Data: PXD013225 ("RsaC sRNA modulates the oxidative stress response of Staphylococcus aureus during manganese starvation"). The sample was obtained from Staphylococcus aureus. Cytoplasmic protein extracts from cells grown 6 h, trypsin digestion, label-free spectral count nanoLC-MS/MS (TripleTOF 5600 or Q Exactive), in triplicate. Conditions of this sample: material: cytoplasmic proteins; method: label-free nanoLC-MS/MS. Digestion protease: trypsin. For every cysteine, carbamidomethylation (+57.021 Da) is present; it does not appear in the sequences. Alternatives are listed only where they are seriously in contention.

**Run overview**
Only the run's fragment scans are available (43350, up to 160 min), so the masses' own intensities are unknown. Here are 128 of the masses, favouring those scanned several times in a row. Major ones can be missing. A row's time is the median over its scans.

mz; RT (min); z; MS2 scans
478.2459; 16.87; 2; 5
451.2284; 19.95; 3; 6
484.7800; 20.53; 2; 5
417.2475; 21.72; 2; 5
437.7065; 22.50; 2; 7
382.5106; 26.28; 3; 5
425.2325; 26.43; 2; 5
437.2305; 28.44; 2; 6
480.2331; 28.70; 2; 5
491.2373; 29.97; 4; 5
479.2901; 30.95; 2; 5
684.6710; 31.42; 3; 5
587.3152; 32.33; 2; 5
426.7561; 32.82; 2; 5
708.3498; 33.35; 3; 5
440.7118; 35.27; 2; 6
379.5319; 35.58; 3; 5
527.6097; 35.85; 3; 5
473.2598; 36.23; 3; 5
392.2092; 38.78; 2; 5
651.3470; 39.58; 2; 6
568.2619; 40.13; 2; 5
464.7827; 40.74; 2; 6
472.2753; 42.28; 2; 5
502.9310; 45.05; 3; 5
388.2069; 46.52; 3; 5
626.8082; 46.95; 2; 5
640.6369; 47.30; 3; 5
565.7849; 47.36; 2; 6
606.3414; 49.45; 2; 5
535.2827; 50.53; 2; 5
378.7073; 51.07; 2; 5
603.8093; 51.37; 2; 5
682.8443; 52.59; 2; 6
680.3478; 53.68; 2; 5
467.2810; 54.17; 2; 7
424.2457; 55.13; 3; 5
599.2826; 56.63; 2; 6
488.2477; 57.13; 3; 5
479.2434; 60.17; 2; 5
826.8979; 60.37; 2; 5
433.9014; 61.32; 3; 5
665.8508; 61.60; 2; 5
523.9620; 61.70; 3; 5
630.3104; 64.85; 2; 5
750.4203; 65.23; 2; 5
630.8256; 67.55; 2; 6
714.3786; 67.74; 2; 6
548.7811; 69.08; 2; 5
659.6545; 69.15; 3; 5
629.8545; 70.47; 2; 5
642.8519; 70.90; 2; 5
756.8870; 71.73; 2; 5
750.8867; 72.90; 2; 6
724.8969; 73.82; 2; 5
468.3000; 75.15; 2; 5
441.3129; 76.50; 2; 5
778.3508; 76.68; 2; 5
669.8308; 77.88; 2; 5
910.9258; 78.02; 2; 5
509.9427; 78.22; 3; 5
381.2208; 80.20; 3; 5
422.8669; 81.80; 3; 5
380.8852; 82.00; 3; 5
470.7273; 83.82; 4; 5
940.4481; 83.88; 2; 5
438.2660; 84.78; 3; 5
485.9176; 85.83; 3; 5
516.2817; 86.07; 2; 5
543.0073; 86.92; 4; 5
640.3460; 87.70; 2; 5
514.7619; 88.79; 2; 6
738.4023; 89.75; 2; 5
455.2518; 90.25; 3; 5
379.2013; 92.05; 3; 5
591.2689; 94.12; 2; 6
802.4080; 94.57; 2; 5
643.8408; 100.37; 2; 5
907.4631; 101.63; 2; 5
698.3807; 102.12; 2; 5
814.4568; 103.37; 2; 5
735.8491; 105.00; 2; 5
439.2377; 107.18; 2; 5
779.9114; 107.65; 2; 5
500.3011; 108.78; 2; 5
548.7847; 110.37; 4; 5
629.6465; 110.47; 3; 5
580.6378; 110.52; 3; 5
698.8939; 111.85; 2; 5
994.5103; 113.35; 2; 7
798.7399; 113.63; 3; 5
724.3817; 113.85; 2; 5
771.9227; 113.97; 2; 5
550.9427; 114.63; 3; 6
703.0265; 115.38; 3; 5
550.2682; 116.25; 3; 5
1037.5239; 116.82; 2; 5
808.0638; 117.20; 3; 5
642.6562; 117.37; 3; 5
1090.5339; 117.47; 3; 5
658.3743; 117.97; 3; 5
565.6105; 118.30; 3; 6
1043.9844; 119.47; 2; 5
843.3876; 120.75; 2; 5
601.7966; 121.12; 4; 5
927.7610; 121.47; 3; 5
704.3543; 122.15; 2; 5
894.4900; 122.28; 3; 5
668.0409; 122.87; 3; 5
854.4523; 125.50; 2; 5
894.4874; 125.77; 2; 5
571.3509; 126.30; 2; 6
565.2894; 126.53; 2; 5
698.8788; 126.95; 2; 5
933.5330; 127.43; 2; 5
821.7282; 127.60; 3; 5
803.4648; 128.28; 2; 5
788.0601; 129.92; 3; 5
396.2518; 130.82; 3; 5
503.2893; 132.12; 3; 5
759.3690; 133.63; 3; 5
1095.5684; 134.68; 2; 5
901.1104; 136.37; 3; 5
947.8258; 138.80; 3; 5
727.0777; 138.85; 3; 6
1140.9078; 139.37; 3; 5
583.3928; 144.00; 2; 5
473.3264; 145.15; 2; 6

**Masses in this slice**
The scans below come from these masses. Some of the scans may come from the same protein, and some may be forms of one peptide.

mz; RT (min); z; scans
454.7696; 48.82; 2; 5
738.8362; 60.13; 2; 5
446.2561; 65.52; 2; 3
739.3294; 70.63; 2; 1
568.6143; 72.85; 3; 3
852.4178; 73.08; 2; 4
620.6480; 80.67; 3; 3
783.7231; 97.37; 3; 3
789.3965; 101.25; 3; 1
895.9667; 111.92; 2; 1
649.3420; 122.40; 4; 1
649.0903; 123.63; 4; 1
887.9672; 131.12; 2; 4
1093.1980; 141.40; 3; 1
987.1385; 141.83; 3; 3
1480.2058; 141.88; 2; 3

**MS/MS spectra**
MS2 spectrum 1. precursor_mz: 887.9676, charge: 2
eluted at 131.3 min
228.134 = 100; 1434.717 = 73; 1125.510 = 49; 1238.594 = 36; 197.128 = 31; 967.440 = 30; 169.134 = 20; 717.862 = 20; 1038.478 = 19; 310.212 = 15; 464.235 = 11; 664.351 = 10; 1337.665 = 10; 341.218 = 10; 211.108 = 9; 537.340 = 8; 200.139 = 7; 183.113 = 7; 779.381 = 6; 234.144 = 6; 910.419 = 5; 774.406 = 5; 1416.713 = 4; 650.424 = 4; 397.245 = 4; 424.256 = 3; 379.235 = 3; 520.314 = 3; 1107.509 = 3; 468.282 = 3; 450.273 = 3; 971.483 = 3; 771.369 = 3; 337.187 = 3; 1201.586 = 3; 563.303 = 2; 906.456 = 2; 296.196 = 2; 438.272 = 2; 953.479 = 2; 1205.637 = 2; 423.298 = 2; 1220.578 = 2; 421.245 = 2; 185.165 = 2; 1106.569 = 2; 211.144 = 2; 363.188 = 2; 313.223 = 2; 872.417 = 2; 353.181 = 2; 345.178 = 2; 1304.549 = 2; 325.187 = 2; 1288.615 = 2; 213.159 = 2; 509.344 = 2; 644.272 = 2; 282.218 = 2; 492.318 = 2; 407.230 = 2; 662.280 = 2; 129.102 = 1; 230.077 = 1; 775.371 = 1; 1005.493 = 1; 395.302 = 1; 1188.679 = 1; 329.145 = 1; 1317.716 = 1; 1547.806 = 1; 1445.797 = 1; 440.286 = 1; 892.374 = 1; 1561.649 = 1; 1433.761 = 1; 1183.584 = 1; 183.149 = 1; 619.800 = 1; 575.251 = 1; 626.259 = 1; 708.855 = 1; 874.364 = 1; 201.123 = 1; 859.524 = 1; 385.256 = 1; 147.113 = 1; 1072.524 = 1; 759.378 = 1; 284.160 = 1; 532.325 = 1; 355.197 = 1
Marked peaks: 129.102 (y1-18); 147.113 (y1); 169.134 (int. PV-28); 183.113 (int. IS-18); 183.149 (int. IP-28); 185.165 (int. VI-28); 197.128 (int. PV); 200.139 (a2); 201.123 (int. IS); 211.108 (b2-17); 211.144 (int. IP); 213.159 (int. VI); 228.134 (b2); 234.144 (y2); 310.212 (int. IPV); 313.223 (a3); 325.187 (int. NIP); 341.218 (b3); 345.178 (y3-18); 363.188 (y3); 397.245 (int. PVIS); 421.245 (b4-17); 423.298 (int. IPVI); 424.256 (int. NIPV); 438.272 (b4); 464.235 (y4); 468.282 (int. PVISA); 509.344 (a5); 520.314 (b5-17); 537.340 (b5); 563.303 (y5); 619.800 (y12^2+); 650.424 (b6); 664.351 (y6); 708.855 (y14-18^2+); 717.862 (y14^2+); 774.406 (y15^2+); 779.381 (y7); 910.419 (y8); 967.440 (y9); 1038.478 (y10); 1107.509 (y11-18); 1125.510 (y11); 1220.578 (y12-18); 1238.594 (y12); 1337.665 (y13); 1416.713 (y14-18); 1434.717 (y14); 1547.806 (y15)
Peptide: LNIPVISAGMDTVTESK (99%)
Protein: Inosine-5'-monophosphate dehydrogenase (guaB, P65169)

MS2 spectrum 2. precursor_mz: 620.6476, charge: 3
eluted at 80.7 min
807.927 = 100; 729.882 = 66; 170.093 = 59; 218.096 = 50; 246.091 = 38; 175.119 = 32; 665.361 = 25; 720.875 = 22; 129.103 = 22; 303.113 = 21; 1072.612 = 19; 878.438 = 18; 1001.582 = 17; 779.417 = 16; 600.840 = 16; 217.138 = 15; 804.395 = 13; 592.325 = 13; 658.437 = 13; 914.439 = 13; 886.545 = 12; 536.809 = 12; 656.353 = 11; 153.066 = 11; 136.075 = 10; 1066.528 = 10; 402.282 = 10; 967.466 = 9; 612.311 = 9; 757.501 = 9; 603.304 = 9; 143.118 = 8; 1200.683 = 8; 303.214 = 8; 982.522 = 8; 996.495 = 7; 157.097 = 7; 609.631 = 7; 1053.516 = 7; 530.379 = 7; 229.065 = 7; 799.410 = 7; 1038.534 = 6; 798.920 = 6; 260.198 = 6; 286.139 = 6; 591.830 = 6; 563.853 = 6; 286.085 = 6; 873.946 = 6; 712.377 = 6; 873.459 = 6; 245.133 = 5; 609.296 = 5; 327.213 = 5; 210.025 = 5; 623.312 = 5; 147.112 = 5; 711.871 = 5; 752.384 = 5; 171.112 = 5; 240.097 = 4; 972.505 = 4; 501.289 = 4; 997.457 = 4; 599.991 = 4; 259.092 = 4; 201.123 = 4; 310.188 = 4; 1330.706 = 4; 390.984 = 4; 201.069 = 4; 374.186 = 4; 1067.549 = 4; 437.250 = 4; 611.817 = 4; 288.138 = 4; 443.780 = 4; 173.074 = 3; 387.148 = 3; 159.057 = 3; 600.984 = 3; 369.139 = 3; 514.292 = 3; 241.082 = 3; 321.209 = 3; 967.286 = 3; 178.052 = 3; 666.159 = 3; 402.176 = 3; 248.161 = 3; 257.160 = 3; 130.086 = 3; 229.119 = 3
Marked peaks: 129.103 (int. GV-28); 157.097 (int. GV); 175.119 (y1); 201.123 (int. VE-28); 218.096 (a2); 229.065 (b2-17); 229.119 (int. VE); 241.082 (int. EE-18); 246.091 (b2); 257.160 (int. QK); 259.092 (int. EE); 286.085 (b3-17); 286.139 (int. GVE); 288.138 (int. MGV); 303.113 (b3); 303.214 (y2); 321.209 (y5-17^2+); 374.186 (a4); 402.176 (b4); 402.282 (y3); 443.780 (y7^2+); 501.289 (y8^2+); 530.379 (y4); 536.809 (y9^2+); 591.830 (y10-18^2+); 592.325 (y10-17^2+); 600.840 (y10^2+); 656.353 (y11-18^2+); 658.437 (y5); 665.361 (y11^2+); 720.875 (y12-18^2+); 729.882 (y12^2+); 757.501 (y6); 779.417 (y13^2+); 798.920 (y14-18^2+); 799.410 (y14-17^2+); 807.927 (y14^2+); 873.459 (y15^2+); 886.545 (y7); 1001.582 (y8); 1072.612 (y9); 1200.683 (y10)
Peptide: NMGVEEQADEVQKVKR (99%)
Protein: Inosine-5'-monophosphate dehydrogenase (guaB, P65169)

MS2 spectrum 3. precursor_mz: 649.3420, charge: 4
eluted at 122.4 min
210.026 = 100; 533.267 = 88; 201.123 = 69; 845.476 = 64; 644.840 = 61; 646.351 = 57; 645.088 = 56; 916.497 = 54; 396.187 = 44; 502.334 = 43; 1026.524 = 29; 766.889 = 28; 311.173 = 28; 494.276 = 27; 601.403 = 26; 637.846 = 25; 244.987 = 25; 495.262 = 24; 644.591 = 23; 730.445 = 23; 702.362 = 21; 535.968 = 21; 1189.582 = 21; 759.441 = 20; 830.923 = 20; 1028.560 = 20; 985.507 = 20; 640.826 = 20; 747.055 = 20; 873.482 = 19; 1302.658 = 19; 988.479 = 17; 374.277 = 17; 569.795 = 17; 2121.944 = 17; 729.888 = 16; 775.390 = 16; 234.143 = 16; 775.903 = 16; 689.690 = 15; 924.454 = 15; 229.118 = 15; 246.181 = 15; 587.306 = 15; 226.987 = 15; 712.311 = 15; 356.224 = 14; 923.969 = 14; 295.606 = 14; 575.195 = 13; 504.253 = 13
Marked peaks: 201.123 (int. VE-28); 229.118 (int. VE); 246.181 (y2); 374.277 (y3); 396.187 (b5-17); 494.276 (b6-18); 495.262 (b6-17); 502.334 (y4); 587.306 (y10^2+); 601.403 (y5); 637.846 (b13-17^2+); 644.591 (precursor-18^4+); 644.840 (precursor-17^4+); 645.088 (precursor-17^4+ isotope); 646.351 (b13^2+); 702.362 (b14-17^2+); 730.445 (y6); 766.889 (b15-17^2+); 775.390 (b15^2+); 845.476 (y7); 873.482 (b9-17); 916.497 (y8); 1302.658 (y11)
Peptide: QGGLGVIHKNMGVEEQADEVQKVK picked at isotope +1 (90%)
Protein: Inosine-5'-monophosphate dehydrogenase (guaB, P65169)

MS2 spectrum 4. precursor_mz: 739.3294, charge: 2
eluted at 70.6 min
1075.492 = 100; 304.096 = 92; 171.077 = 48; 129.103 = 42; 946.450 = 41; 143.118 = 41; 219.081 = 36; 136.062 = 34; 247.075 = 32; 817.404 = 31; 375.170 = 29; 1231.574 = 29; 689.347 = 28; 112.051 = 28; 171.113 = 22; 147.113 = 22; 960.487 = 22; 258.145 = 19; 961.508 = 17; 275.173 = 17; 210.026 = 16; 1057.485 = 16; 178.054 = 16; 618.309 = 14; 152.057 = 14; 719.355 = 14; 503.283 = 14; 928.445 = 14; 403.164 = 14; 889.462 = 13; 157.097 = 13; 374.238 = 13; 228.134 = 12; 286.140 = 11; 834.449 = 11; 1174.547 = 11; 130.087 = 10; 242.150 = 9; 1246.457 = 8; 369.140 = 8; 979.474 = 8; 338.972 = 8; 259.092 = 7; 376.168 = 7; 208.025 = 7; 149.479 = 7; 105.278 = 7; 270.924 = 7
Marked peaks: 129.103 (y1-18); 130.087 (y1-17); 147.113 (y1); 157.097 (int. GV); 219.081 (a2); 228.134 (int. VQ); 247.075 (b2); 258.145 (y2-17); 259.092 (int. EE); 275.173 (y2); 286.140 (int. GVE); 304.096 (b3); 374.238 (y3); 375.170 (a4); 403.164 (b4); 503.283 (y4); 618.309 (y5); 689.347 (y6); 817.404 (y7); 928.445 (y8-18); 946.450 (y8); 1057.485 (y9-18); 1075.492 (y9); 1174.547 (y10); 1231.574 (y11)
Peptide: N(+0.98)MGVEEQADEVQK (99%)
Protein: Inosine-5'-monophosphate dehydrogenase (guaB, P65169)

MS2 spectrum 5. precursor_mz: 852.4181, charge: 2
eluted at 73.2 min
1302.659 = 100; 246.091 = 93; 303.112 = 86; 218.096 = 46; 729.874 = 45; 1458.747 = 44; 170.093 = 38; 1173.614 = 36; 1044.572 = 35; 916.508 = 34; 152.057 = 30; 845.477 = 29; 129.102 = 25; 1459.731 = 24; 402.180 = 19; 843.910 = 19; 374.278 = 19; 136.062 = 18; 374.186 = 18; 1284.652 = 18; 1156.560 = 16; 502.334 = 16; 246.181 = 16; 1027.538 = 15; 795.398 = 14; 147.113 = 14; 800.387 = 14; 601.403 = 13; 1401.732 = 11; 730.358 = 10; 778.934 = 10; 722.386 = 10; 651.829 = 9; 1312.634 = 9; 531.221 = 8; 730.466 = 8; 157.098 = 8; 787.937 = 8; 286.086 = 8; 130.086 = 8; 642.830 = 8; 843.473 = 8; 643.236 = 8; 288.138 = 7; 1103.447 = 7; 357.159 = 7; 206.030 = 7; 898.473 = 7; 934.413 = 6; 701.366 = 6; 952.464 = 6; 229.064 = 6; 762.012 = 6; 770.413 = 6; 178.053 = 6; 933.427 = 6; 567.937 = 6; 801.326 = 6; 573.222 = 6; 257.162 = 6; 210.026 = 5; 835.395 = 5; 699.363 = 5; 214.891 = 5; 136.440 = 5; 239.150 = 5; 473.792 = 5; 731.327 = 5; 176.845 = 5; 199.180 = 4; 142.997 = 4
Relative to scan 2, the neutral mass is about 156.10 Da lighter. Recurring here: that scan's b2, b3 and b4. Moved by the same mass: scan 2's y2 to 147.113 (y1 here), y3 to 246.181 (y2 here), y4 to 374.278 (y3 here), y5 to 502.334 (y4 here), y6 to 601.403 (y5 here).
Marked peaks: 129.102 (y1-18); 130.086 (y1-17); 147.113 (y1); 157.098 (int. GV); 218.096 (a2); 229.064 (b2-17); 246.091 (b2); 246.181 (y2); 257.162 (int. QK); 286.086 (b3-17); 288.138 (int. MGV); 303.112 (b3); 374.186 (a4); 374.278 (y3); 402.180 (b4); 502.334 (y4); 531.221 (b5); 601.403 (y5); 642.830 (y11-18^2+); 643.236 (b6-17); 651.829 (y11^2+); 701.366 (y12^2+); 729.874 (y13^2+); 795.398 (y14^2+); 843.910 (precursor-17^2+); 845.477 (y7); 916.508 (y8); 1027.538 (y9-17); 1044.572 (y9); 1103.447 (b10); 1173.614 (y10); 1284.652 (y11-18); 1302.659 (y11); 1401.732 (y12); 1458.747 (y13)
Peptide: NMGVEEQADEVQKVK (99%)
Protein: Inosine-5'-monophosphate dehydrogenase (guaB, P65169)

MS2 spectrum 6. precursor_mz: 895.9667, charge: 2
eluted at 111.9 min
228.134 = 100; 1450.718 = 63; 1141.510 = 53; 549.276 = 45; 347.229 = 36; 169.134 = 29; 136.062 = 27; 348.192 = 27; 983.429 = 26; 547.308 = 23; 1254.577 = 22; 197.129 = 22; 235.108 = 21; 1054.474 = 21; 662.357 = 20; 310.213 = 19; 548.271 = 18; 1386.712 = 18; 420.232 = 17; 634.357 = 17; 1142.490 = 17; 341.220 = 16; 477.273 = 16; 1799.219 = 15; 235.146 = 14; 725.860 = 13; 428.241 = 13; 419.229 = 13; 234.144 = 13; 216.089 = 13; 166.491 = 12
Relative to scan 1, this peptide measures about 16.00 Da heavier. Recurring here: that scan's b2, b3 and y2. Shifted by that mass: scan 1's y9 to 983.429, y10 to 1054.474, y11 to 1141.510, y12 to 1254.577, y14 to 1450.718.
Marked peaks: 169.134 (int. PV-28); 197.129 (int. PV); 228.134 (b2); 234.144 (y2); 310.213 (int. IPV); 341.220 (b3); 725.860 (y14^2+); 983.429 (y9); 1054.474 (y10); 1141.510 (y11); 1254.577 (y12); 1386.712 (y14-64); 1450.718 (y14)
Peptide: LNIPVISAGM(+15.99)DTVTESK (90%)
Protein: Inosine-5'-monophosphate dehydrogenase (guaB, P65169)

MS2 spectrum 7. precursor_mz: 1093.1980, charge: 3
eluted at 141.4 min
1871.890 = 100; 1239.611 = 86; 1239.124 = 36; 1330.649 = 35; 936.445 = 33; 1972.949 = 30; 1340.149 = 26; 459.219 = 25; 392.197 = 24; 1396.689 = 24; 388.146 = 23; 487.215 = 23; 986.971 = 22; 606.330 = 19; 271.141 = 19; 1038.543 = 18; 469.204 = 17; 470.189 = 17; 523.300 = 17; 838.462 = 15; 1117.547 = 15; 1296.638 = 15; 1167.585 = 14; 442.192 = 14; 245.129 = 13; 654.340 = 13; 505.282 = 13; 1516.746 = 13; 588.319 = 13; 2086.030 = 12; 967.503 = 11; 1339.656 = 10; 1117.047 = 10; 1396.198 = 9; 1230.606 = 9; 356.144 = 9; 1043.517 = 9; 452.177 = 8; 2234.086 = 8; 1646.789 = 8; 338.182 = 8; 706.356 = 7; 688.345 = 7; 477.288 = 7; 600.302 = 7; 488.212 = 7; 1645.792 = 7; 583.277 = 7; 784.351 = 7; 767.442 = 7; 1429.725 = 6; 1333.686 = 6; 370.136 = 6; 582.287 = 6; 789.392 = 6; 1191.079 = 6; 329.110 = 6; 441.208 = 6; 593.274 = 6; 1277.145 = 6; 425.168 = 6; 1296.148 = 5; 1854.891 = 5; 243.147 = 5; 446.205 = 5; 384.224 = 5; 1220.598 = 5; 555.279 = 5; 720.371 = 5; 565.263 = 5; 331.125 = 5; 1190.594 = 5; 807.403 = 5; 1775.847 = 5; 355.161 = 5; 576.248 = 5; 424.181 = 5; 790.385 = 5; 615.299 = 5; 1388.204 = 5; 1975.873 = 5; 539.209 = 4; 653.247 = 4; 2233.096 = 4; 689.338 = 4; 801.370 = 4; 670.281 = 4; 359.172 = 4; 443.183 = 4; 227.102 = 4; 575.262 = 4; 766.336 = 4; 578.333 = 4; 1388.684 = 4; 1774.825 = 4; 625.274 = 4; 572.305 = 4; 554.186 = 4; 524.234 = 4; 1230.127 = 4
Marked peaks: 227.102 (int. PE); 245.129 (int. PF); 271.141 (int. NGV); 331.125 (b3); 338.182 (y2); 356.144 (int. PEE); 359.172 (int. NPF); 370.136 (b4-18); 384.224 (int. NGVI); 388.146 (b4); 392.197 (int. PFF); 446.205 (int. SNPF); 459.219 (a5); 469.204 (b5-18); 470.189 (b5-17); 487.215 (b5); 505.282 (int. PFFL); 523.300 (y4); 572.305 (a6); 582.287 (b6-18); 583.277 (b6-17); 600.302 (b6); 606.330 (int. PFFLT); 654.340 (y5); 706.356 (y12-18^2+); 784.351 (b8-17); 801.370 (b8); 838.462 (y7); 936.445 (y16^2+); 967.503 (y8); 986.971 (y17^2+); 1038.543 (y9); 1043.517 (y18^2+); 1117.047 (y19^2+); 1117.547 (y19^2+ isotope); 1167.585 (y10); 1190.594 (y20^2+); 1230.606 (y21-17^2+); 1239.124 (y21^2+); 1296.148 (y22^2+); 1296.638 (y22^2+ isotope); 1330.649 (y11); 1339.656 (y23^2+); 1340.149 (y23^2+ isotope); 1388.684 (b13-18); 1396.198 (y24^2+); 1396.689 (y24^2+ isotope); 1429.725 (y12); 1516.746 (y13); 1645.792 (y14); 1646.789 (y14 isotope); 1774.825 (y15); 1871.890 (y16); 1972.949 (y17); 2086.030 (y18); 2233.096 (y19); 2234.086 (y19 isotope)
Peptide: SENGVISNPFFLTPEESVYEAEALMGKYR (99%)
Protein: Inosine-5'-monophosphate dehydrogenase (guaB, P65169)

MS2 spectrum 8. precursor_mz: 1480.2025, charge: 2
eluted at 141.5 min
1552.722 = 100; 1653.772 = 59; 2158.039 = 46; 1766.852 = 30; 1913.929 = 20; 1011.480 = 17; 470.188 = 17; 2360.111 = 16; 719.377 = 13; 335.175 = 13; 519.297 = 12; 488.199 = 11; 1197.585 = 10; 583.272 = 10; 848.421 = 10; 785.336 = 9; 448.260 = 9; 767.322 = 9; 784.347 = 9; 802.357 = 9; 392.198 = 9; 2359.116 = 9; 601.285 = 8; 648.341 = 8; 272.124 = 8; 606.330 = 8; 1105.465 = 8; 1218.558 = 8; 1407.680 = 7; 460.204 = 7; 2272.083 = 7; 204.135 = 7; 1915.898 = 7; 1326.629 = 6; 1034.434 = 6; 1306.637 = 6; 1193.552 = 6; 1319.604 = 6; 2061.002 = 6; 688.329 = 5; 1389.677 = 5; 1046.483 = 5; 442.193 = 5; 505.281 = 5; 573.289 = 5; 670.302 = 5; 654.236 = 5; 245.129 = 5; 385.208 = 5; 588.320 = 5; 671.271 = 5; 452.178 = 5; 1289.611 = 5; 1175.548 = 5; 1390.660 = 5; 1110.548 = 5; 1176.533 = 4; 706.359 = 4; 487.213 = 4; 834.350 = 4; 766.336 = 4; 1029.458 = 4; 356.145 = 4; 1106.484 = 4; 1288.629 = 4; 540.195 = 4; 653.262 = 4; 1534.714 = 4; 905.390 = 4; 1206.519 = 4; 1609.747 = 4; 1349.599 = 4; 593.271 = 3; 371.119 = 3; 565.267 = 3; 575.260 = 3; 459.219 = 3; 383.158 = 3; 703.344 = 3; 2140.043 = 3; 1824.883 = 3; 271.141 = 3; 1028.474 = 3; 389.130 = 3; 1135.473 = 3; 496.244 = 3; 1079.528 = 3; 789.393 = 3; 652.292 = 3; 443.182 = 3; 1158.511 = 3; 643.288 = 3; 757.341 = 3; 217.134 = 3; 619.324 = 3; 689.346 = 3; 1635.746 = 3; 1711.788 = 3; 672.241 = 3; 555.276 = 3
Marked peaks: 204.135 (y2); 217.134 (int. PF-28); 245.129 (int. PF); 272.124 (int. N(+0.98)GV); 335.175 (y3); 356.145 (int. PEE); 371.119 (b4-18); 385.208 (int. N(+0.98)GVI); 389.130 (b4); 392.198 (int. PFF); 443.182 (int. PEES); 448.260 (y4); 460.204 (a5); 470.188 (b5-18); 488.199 (b5); 505.281 (int. PFFL); 519.297 (y5); 573.289 (a6); 583.272 (b6-18); 601.285 (b6); 606.330 (int. PFFLT); 648.341 (y6); 670.302 (b7-18); 719.377 (y7); 784.347 (b8-18); 785.336 (b8-17); 802.357 (b8); 848.421 (y8); 1011.480 (y9); 1028.474 (b10-18); 1029.458 (b10-17); 1046.483 (b10); 1079.528 (y19^2+); 1110.548 (y10); 1175.548 (b11-18); 1176.533 (b11-17); 1193.552 (b11); 1197.585 (y11); 1288.629 (b12-18); 1289.611 (b12-17); 1306.637 (b12); 1326.629 (y12); 1389.677 (b13-18); 1390.660 (b13-17); 1407.680 (b13); 1534.714 (y14-18); 1552.722 (y14); 1635.746 (y15-18); 1653.772 (y15); 1766.852 (y16); 1913.929 (y17); 2061.002 (y18); 2140.043 (y19-18); 2158.039 (y19); 2272.083 (y20); 2359.116 (y21); 2360.111 (y21 isotope)
Peptide: SEN(+0.98)GVISNPFFLTPEESVYEAEALMGK (95%)
Protein: Inosine-5'-monophosphate dehydrogenase (guaB, P65169)

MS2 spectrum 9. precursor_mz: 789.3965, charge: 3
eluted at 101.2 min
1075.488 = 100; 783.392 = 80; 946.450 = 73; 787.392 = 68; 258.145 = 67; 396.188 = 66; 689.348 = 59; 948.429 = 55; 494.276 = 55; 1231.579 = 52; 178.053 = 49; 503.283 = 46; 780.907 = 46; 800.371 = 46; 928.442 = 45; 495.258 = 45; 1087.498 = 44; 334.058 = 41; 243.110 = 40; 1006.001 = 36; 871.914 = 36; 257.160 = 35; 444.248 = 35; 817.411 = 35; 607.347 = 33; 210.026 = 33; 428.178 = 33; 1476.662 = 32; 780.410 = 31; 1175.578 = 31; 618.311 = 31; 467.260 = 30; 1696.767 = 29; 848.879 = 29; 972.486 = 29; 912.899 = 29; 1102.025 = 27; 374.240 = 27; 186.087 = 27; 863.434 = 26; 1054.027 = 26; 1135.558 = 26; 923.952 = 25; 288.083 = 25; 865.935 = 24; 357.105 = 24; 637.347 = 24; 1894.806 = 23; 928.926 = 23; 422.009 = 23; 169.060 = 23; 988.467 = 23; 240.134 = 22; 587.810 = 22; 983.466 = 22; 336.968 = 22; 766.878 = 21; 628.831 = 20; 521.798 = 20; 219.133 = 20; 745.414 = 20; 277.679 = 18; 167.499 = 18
Against scan 4, the neutral mass is about 888.52 Da heavier. The peaks in common include scan 4's y3, y4, y5, y6, y7, y8, y9 and y11.
Marked peaks: 169.060 (b2-17); 186.087 (b2); 243.110 (b3); 257.160 (y2-18); 258.145 (y2-17); 374.240 (y3); 396.188 (b5-17); 494.276 (b6-18); 495.258 (b6-17); 503.283 (y4); 587.810 (b12-18^2+); 618.311 (y5); 637.347 (b13-18^2+); 689.348 (y6); 766.878 (b15-17^2+); 783.392 (precursor-18^3+); 800.371 (y7-17); 817.411 (y7); 865.935 (b17-18^2+); 923.952 (b18-17^2+); 928.442 (y8-18); 946.450 (y8); 988.467 (b19-17^2+); 1006.001 (y18^2+); 1054.027 (y19-17^2+); 1075.488 (y9); 1102.025 (b21-17^2+); 1231.579 (y11); 1476.662 (y13)
Peptide: QGGLGVIHKNMGVEEQADEVQK (99%)
Protein: Inosine-5'-monophosphate dehydrogenase (guaB, P65169)

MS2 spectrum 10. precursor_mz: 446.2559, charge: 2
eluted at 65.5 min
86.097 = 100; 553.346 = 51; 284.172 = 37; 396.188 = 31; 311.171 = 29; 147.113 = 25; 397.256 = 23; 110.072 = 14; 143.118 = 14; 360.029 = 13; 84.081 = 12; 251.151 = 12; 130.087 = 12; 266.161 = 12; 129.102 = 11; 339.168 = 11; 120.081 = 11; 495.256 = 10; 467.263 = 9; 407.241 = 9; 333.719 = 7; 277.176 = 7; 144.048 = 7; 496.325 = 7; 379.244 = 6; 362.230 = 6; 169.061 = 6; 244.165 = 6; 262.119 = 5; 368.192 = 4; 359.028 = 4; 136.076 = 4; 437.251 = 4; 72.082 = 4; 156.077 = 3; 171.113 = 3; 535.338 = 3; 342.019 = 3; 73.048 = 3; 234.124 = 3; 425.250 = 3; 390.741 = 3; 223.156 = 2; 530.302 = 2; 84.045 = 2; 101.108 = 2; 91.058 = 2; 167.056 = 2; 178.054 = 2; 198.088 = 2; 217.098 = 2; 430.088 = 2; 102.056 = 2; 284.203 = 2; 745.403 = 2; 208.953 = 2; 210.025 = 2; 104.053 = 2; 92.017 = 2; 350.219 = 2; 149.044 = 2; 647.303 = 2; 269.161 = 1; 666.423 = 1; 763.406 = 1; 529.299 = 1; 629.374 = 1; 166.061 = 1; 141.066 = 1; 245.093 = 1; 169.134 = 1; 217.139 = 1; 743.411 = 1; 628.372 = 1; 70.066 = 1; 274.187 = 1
Marked peaks: 72.082 (Imm-V); 84.045 (a1); 84.081 (Imm-K-17); 86.097 (Imm-L/I); 101.108 (Imm-K); 110.072 (Imm-H); 129.102 (y1-18); 130.087 (y1-17); 141.066 (a2); 143.118 (int. GL-28); 147.113 (y1); 169.061 (b2); 171.113 (int. GL); 198.088 (a3); 223.156 (int. IH-28); 251.151 (int. IH); 266.161 (y2-18); 277.176 (y5^2+); 284.172 (y2); 311.171 (a4); 333.719 (y6^2+); 339.168 (b4); 350.219 (int. VIH); 362.230 (y7^2+); 368.192 (a5); 379.244 (y3-18); 390.741 (y8^2+); 396.188 (b5); 397.256 (y3); 407.241 (int. GVIH); 437.251 (precursor-18^2+); 467.263 (a6); 495.256 (b6); 496.325 (y4); 553.346 (y5); 745.403 (b8)
Peptide: (-17.03)-QGGLGVIHK (99%)
Protein: Inosine-5'-monophosphate dehydrogenase (guaB, P65169)

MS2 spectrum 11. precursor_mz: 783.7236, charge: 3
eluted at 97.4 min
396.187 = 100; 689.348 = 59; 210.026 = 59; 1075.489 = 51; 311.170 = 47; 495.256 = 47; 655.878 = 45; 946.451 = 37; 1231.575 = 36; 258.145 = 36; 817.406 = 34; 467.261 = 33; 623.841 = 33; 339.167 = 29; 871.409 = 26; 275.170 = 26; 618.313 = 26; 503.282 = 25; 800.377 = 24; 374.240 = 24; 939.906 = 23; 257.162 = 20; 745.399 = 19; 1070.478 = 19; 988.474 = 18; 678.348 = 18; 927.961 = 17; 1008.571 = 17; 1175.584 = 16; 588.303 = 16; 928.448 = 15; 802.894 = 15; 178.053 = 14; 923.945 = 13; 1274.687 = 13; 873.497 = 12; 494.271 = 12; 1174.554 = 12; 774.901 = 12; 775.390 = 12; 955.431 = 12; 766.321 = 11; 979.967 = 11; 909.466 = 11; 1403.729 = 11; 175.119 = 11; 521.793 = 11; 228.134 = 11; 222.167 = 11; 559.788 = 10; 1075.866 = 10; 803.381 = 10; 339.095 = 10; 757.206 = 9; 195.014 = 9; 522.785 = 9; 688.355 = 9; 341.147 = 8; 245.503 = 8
Compared with scan 9, this peptide measures about 17.02 Da lighter. Shared peaks include that scan's y3, y4, y5, y6, y7, y8, y9 and y11.
Marked peaks: 228.134 (int. VQ); 257.162 (y2-18); 258.145 (y2-17); 275.170 (y2); 311.170 (a4); 339.167 (b4); 374.240 (y3); 396.187 (b5); 467.261 (a6); 494.271 (b10^2+); 495.256 (b6); 503.282 (y4); 559.788 (b11^2+); 588.303 (b12^2+); 618.313 (y5); 689.348 (y6); 745.399 (b8); 800.377 (y7-17); 802.894 (y14^2+); 817.406 (y7); 871.409 (y15^2+); 873.497 (b9); 923.945 (b18^2+); 927.961 (y16^2+); 928.448 (y8-18); 946.451 (y8); 979.967 (b19-17^2+); 988.474 (b19^2+); 1075.489 (y9); 1174.554 (y10); 1175.584 (b12); 1231.575 (y11); 1274.687 (b13); 1403.729 (b14)
Peptide: (-17.03)-QGGLGVIHKNMGVEEQADEVQK (99%)
Protein: Inosine-5'-monophosphate dehydrogenase (guaB, P65169)

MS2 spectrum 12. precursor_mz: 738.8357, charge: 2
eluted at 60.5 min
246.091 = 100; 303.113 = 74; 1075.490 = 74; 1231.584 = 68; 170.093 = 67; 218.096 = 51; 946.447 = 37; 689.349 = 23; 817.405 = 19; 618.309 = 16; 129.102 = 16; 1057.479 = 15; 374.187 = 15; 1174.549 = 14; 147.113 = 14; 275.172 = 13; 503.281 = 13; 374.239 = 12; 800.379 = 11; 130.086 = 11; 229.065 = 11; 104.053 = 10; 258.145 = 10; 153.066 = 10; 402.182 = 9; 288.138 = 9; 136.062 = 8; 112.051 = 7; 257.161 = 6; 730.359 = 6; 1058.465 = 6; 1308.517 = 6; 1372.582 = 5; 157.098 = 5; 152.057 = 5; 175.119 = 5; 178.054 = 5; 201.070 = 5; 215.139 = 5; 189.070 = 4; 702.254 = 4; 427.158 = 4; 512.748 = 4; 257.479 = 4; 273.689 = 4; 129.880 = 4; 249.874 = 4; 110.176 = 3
Compared with scan 4, this peptide measures about 0.99 Da lighter. Recurring here: that scan's y4, y5, y6, y7, y8, y9, y10 and y11. Moved by the same mass: that scan's b2 to 246.091, b3 to 303.113, b4 to 402.182.
Marked peaks: 104.053 (Imm-M); 129.102 (y1-18); 130.086 (y1-17); 147.113 (y1); 157.098 (int. GV); 189.070 (int. MG); 218.096 (a2); 229.065 (b2-17); 246.091 (b2); 257.161 (y2-18); 258.145 (y2-17); 275.172 (y2); 288.138 (int. MGV); 303.113 (b3); 374.187 (a4); 374.239 (y3); 402.182 (b4); 503.281 (y4); 618.309 (y5); 689.349 (y6); 800.379 (y7-17); 817.405 (y7); 946.447 (y8); 1057.479 (y9-18); 1058.465 (y9-17); 1075.490 (y9); 1174.549 (y10); 1231.584 (y11)
Peptide: NMGVEEQADEVQK (99%)
Protein: Inosine-5'-monophosphate dehydrogenase (guaB, P65169)

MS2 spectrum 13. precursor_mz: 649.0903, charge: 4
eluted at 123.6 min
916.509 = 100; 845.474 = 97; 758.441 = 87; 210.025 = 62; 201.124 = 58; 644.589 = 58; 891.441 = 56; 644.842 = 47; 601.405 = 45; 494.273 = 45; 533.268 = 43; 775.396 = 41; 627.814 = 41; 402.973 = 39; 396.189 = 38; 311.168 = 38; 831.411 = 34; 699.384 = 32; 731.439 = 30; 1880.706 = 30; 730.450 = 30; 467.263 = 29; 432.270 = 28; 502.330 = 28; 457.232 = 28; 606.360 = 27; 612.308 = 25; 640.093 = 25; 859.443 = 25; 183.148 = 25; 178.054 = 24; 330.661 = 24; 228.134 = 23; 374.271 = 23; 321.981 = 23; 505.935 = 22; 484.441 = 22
Compared with scan 9, this peptide measures about 227.16 Da heavier. Shifted by that mass: that scan's y3 to 601.405 (y5 here), y4 to 730.450 (y6 here), y5 to 845.474 (y7 here), y6 to 916.509 (y8 here).
Marked peaks: 228.134 (int. GGL); 374.271 (y3); 396.189 (b5-17); 494.273 (b6-18); 502.330 (y4); 601.405 (y5); 644.589 (precursor-18^4+); 644.842 (precursor-17^4+); 730.450 (y6); 775.396 (b15^2+); 845.474 (y7); 916.509 (y8)
Peptide: QGGLGVIHKNMGVEEQADEVQKVK (90%)
Protein: Inosine-5'-monophosphate dehydrogenase (guaB, P65169)

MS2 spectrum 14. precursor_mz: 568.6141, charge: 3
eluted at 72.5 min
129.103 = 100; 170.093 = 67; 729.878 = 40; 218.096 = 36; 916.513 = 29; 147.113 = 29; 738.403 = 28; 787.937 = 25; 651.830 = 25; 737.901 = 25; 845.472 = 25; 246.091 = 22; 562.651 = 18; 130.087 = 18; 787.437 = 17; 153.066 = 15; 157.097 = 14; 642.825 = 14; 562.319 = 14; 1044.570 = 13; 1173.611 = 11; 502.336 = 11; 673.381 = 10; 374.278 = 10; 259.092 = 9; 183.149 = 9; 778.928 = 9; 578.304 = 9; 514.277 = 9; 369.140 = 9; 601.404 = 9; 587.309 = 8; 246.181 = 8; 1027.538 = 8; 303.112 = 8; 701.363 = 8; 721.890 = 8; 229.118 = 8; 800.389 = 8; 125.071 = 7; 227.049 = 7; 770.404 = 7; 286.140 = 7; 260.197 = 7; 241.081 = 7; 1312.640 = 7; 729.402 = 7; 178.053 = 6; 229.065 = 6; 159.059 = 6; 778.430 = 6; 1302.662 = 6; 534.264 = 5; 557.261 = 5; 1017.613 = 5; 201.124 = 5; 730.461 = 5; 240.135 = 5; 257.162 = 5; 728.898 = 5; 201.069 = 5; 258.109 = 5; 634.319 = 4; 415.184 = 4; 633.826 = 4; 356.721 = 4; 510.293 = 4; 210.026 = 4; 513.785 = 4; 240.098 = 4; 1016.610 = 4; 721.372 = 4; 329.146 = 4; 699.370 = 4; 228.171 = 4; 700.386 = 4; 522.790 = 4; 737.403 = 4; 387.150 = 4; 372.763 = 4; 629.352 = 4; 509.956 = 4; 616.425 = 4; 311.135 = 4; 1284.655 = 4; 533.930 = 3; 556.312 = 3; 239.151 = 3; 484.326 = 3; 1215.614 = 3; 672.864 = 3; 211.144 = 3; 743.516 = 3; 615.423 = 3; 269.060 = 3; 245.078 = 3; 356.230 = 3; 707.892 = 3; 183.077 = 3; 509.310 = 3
Same neutral mass as scan 5, at another charge. The peaks in common include that scan's y7, y8, y9, y10, y11, y11^2+, y12^2+ and y13^2+.
Marked peaks: 129.103 (y1-18); 130.087 (y1-17); 147.113 (y1); 218.096 (a2); 228.171 (y2-18); 229.065 (b2-17); 246.091 (b2); 246.181 (y2); 286.140 (int. GVE); 303.112 (b3); 311.135 (int. EQA-18); 329.146 (int. EQA); 356.230 (int. VQK); 356.721 (y6-18^2+); 369.140 (int. EEQ-18); 374.278 (y3); 387.150 (int. EEQ); 415.184 (int. GVEE); 484.326 (y4-18); 502.336 (y4); 513.785 (y9-18^2+); 514.277 (y9-17^2+); 522.790 (y9^2+); 578.304 (y10-18^2+); 587.309 (y10^2+); 601.404 (y5); 642.825 (y11-18^2+); 651.830 (y11^2+); 701.363 (y12^2+); 729.878 (y13^2+); 845.472 (y7); 916.513 (y8); 1027.538 (y9-17); 1044.570 (y9); 1173.611 (y10); 1284.655 (y11-18); 1302.662 (y11)
Peptide: NMGVEEQADEVQKVK (99%)
Protein: Inosine-5'-monophosphate dehydrogenase (guaB, P65169)

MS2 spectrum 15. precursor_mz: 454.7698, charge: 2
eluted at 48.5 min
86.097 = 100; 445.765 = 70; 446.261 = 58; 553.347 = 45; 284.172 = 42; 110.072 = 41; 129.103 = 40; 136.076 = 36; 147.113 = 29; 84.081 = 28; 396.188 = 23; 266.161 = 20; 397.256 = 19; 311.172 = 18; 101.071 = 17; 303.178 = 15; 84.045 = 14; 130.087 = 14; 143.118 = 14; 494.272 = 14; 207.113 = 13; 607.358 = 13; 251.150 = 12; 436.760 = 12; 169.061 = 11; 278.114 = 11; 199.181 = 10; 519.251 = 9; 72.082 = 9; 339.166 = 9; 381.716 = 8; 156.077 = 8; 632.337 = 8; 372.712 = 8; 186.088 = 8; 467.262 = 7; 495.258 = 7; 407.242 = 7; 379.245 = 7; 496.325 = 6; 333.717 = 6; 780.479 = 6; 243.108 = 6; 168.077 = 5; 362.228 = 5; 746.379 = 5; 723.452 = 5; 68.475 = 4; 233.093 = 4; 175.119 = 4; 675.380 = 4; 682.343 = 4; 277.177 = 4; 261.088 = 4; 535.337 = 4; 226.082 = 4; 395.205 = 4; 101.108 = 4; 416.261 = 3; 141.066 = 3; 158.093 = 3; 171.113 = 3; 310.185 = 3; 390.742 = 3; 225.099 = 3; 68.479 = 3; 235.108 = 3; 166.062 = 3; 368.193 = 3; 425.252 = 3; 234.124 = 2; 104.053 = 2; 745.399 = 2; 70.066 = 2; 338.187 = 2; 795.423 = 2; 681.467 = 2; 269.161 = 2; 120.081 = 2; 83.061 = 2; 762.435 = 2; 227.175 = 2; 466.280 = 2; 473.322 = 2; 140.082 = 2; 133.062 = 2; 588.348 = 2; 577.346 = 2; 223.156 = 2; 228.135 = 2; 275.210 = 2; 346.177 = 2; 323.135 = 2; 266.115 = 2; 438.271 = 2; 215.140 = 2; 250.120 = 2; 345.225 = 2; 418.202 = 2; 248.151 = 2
Compared with scan 10, this peptide measures about 17.03 Da heavier. Shared peaks include that scan's y2, y3, y4, y5, y5^2+, y6^2+, y7^2+ and y8^2+. Moved by the same mass: scan 10's b2 to 186.088, b8 to 762.435.
Marked peaks: 72.082 (Imm-V); 84.045 (Imm-Q-17); 84.081 (Imm-K-17); 86.097 (Imm-L/I); 101.071 (a1); 101.108 (Imm-K); 110.072 (Imm-H); 129.103 (y1-18); 130.087 (y1-17); 143.118 (int. GL-28); 147.113 (y1); 158.093 (a2); 168.077 (b2-18); 169.061 (b2-17); 171.113 (int. GL); 186.088 (b2); 223.156 (int. IH-28); 225.099 (b3-18); 226.082 (b3-17); 228.135 (int. GGL); 243.108 (b3); 251.150 (int. IH); 266.161 (y2-18); 277.177 (y5^2+); 284.172 (y2); 333.717 (y6^2+); 338.187 (b4-18); 339.166 (b4-17); 362.228 (y7^2+); 372.712 (b8-18^2+); 379.245 (y3-18); 381.716 (b8^2+); 390.742 (y8^2+); 395.205 (b5-18); 396.188 (b5-17); 397.256 (y3); 407.242 (int. GVIH); 445.765 (precursor-18^2+); 446.261 (precursor-17^2+); 494.272 (b6-18); 495.258 (b6-17); 496.325 (y4); 553.347 (y5); 607.358 (b7-18); 723.452 (y7); 745.399 (b8-17); 762.435 (b8); 780.479 (y8)
Peptide: QGGLGVIHK (99%)
Protein: Inosine-5'-monophosphate dehydrogenase (guaB, P65169)

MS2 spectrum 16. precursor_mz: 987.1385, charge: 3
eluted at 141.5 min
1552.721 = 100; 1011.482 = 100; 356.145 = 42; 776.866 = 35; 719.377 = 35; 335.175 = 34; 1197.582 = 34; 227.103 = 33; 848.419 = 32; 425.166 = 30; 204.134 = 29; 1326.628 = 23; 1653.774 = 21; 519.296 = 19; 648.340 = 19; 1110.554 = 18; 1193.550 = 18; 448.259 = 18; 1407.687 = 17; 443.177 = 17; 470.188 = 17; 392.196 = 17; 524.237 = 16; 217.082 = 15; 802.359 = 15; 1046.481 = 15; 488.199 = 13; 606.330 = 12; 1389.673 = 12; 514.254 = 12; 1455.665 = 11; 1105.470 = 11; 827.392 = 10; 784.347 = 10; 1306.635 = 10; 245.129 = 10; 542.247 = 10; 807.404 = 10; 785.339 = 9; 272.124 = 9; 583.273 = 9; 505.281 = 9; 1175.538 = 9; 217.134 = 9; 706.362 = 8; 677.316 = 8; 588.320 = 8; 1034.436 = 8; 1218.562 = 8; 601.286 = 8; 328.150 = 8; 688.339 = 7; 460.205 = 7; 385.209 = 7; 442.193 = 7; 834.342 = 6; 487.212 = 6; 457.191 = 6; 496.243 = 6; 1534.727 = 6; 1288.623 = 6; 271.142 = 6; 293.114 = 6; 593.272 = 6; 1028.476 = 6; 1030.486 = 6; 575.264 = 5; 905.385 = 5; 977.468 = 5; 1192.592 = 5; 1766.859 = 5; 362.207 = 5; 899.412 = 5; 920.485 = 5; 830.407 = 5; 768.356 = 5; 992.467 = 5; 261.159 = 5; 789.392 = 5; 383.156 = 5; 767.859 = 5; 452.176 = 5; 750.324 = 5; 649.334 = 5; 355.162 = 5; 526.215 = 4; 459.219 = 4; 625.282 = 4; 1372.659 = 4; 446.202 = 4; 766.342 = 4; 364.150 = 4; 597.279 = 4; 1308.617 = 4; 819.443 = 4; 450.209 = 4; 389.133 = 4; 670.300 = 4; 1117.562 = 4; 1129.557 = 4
The same neutral mass as scan 8, at another charge and at about the same time. Shared peaks include that scan's y8, y9, y10, y11, y12, y14, y15 and y16.
Marked peaks: 204.134 (y2); 217.082 (b2); 217.134 (int. PF-28); 227.103 (int. PE); 245.129 (int. PF); 261.159 (int. FL); 272.124 (int. N(+0.98)GV); 293.114 (int. YE); 328.150 (int. TPE); 335.175 (y3); 356.145 (int. PEE); 362.207 (int. FLT); 364.150 (int. YEA); 385.209 (int. N(+0.98)GVI); 389.133 (b4); 392.196 (int. PFF); 443.177 (int. PEES); 446.202 (int. SNPF); 448.259 (y4); 457.191 (int. TPEE); 460.205 (a5); 470.188 (b5-18); 488.199 (b5); 505.281 (int. PFFL); 519.296 (y5); 542.247 (int. PEESV); 583.273 (b6-18); 601.286 (b6); 606.330 (int. PFFLT); 648.340 (y6); 670.300 (b7-18); 719.377 (y7); 767.859 (y14-18^2+); 768.356 (y14-17^2+); 776.866 (y14^2+); 784.347 (b8-18); 785.339 (b8-17); 802.359 (b8); 827.392 (y15^2+); 830.407 (y8-18); 848.419 (y8); 899.412 (b9); 1011.482 (y9); 1028.476 (b10-18); 1046.481 (b10); 1110.554 (y10); 1175.538 (b11-18); 1193.550 (b11); 1197.582 (y11); 1288.623 (b12-18); 1306.635 (b12); 1308.617 (y12-18); 1326.628 (y12); 1389.673 (b13-18); 1407.687 (b13); 1455.665 (y13); 1552.721 (y14); 1653.774 (y15); 1766.859 (y16)
Peptide: SEN(+0.98)GVISNPFFLTPEESVYEAEALMGK (95%)
Protein: Inosine-5'-monophosphate dehydrogenase (guaB, P65169)

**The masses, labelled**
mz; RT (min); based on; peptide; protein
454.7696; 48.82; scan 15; QGGLGVIHK; guaB
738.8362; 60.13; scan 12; NMGVEEQADEVQK; guaB
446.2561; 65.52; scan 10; (-17.03)-QGGLGVIHK; guaB
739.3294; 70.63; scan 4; N(+0.98)MGVEEQADEVQK; guaB
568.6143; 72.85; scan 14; NMGVEEQADEVQKVK; guaB
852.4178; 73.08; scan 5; NMGVEEQADEVQKVK; guaB
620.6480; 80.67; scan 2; NMGVEEQADEVQKVKR; guaB
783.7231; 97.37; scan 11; (-17.03)-QGGLGVIHKNMGVEEQADEVQK; guaB
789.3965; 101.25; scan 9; QGGLGVIHKNMGVEEQADEVQK; guaB
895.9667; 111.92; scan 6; LNIPVISAGM(+15.99)DTVTESK; guaB
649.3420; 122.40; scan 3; QGGLGVIHKNMGVEEQADEVQKVK picked at isotope +1; guaB
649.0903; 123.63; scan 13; QGGLGVIHKNMGVEEQADEVQKVK; guaB
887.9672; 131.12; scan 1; LNIPVISAGMDTVTESK; guaB
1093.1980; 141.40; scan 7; SENGVISNPFFLTPEESVYEAEALMGKYR; guaB
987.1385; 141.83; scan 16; SEN(+0.98)GVISNPFFLTPEESVYEAEALMGK; guaB
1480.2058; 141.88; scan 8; SEN(+0.98)GVISNPFFLTPEESVYEAEALMGK; guaB

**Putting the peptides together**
- Scans 1, 2, 3, 4, 5, 6, 7, 8, 9, 10, 11, 12, 13, 14, 15 and 16: 9 peptides of Inosine-5'-monophosphate dehydrogenase (guaB, P65169). These scans cover residues 42-58 and 66-119 of its 488 residues.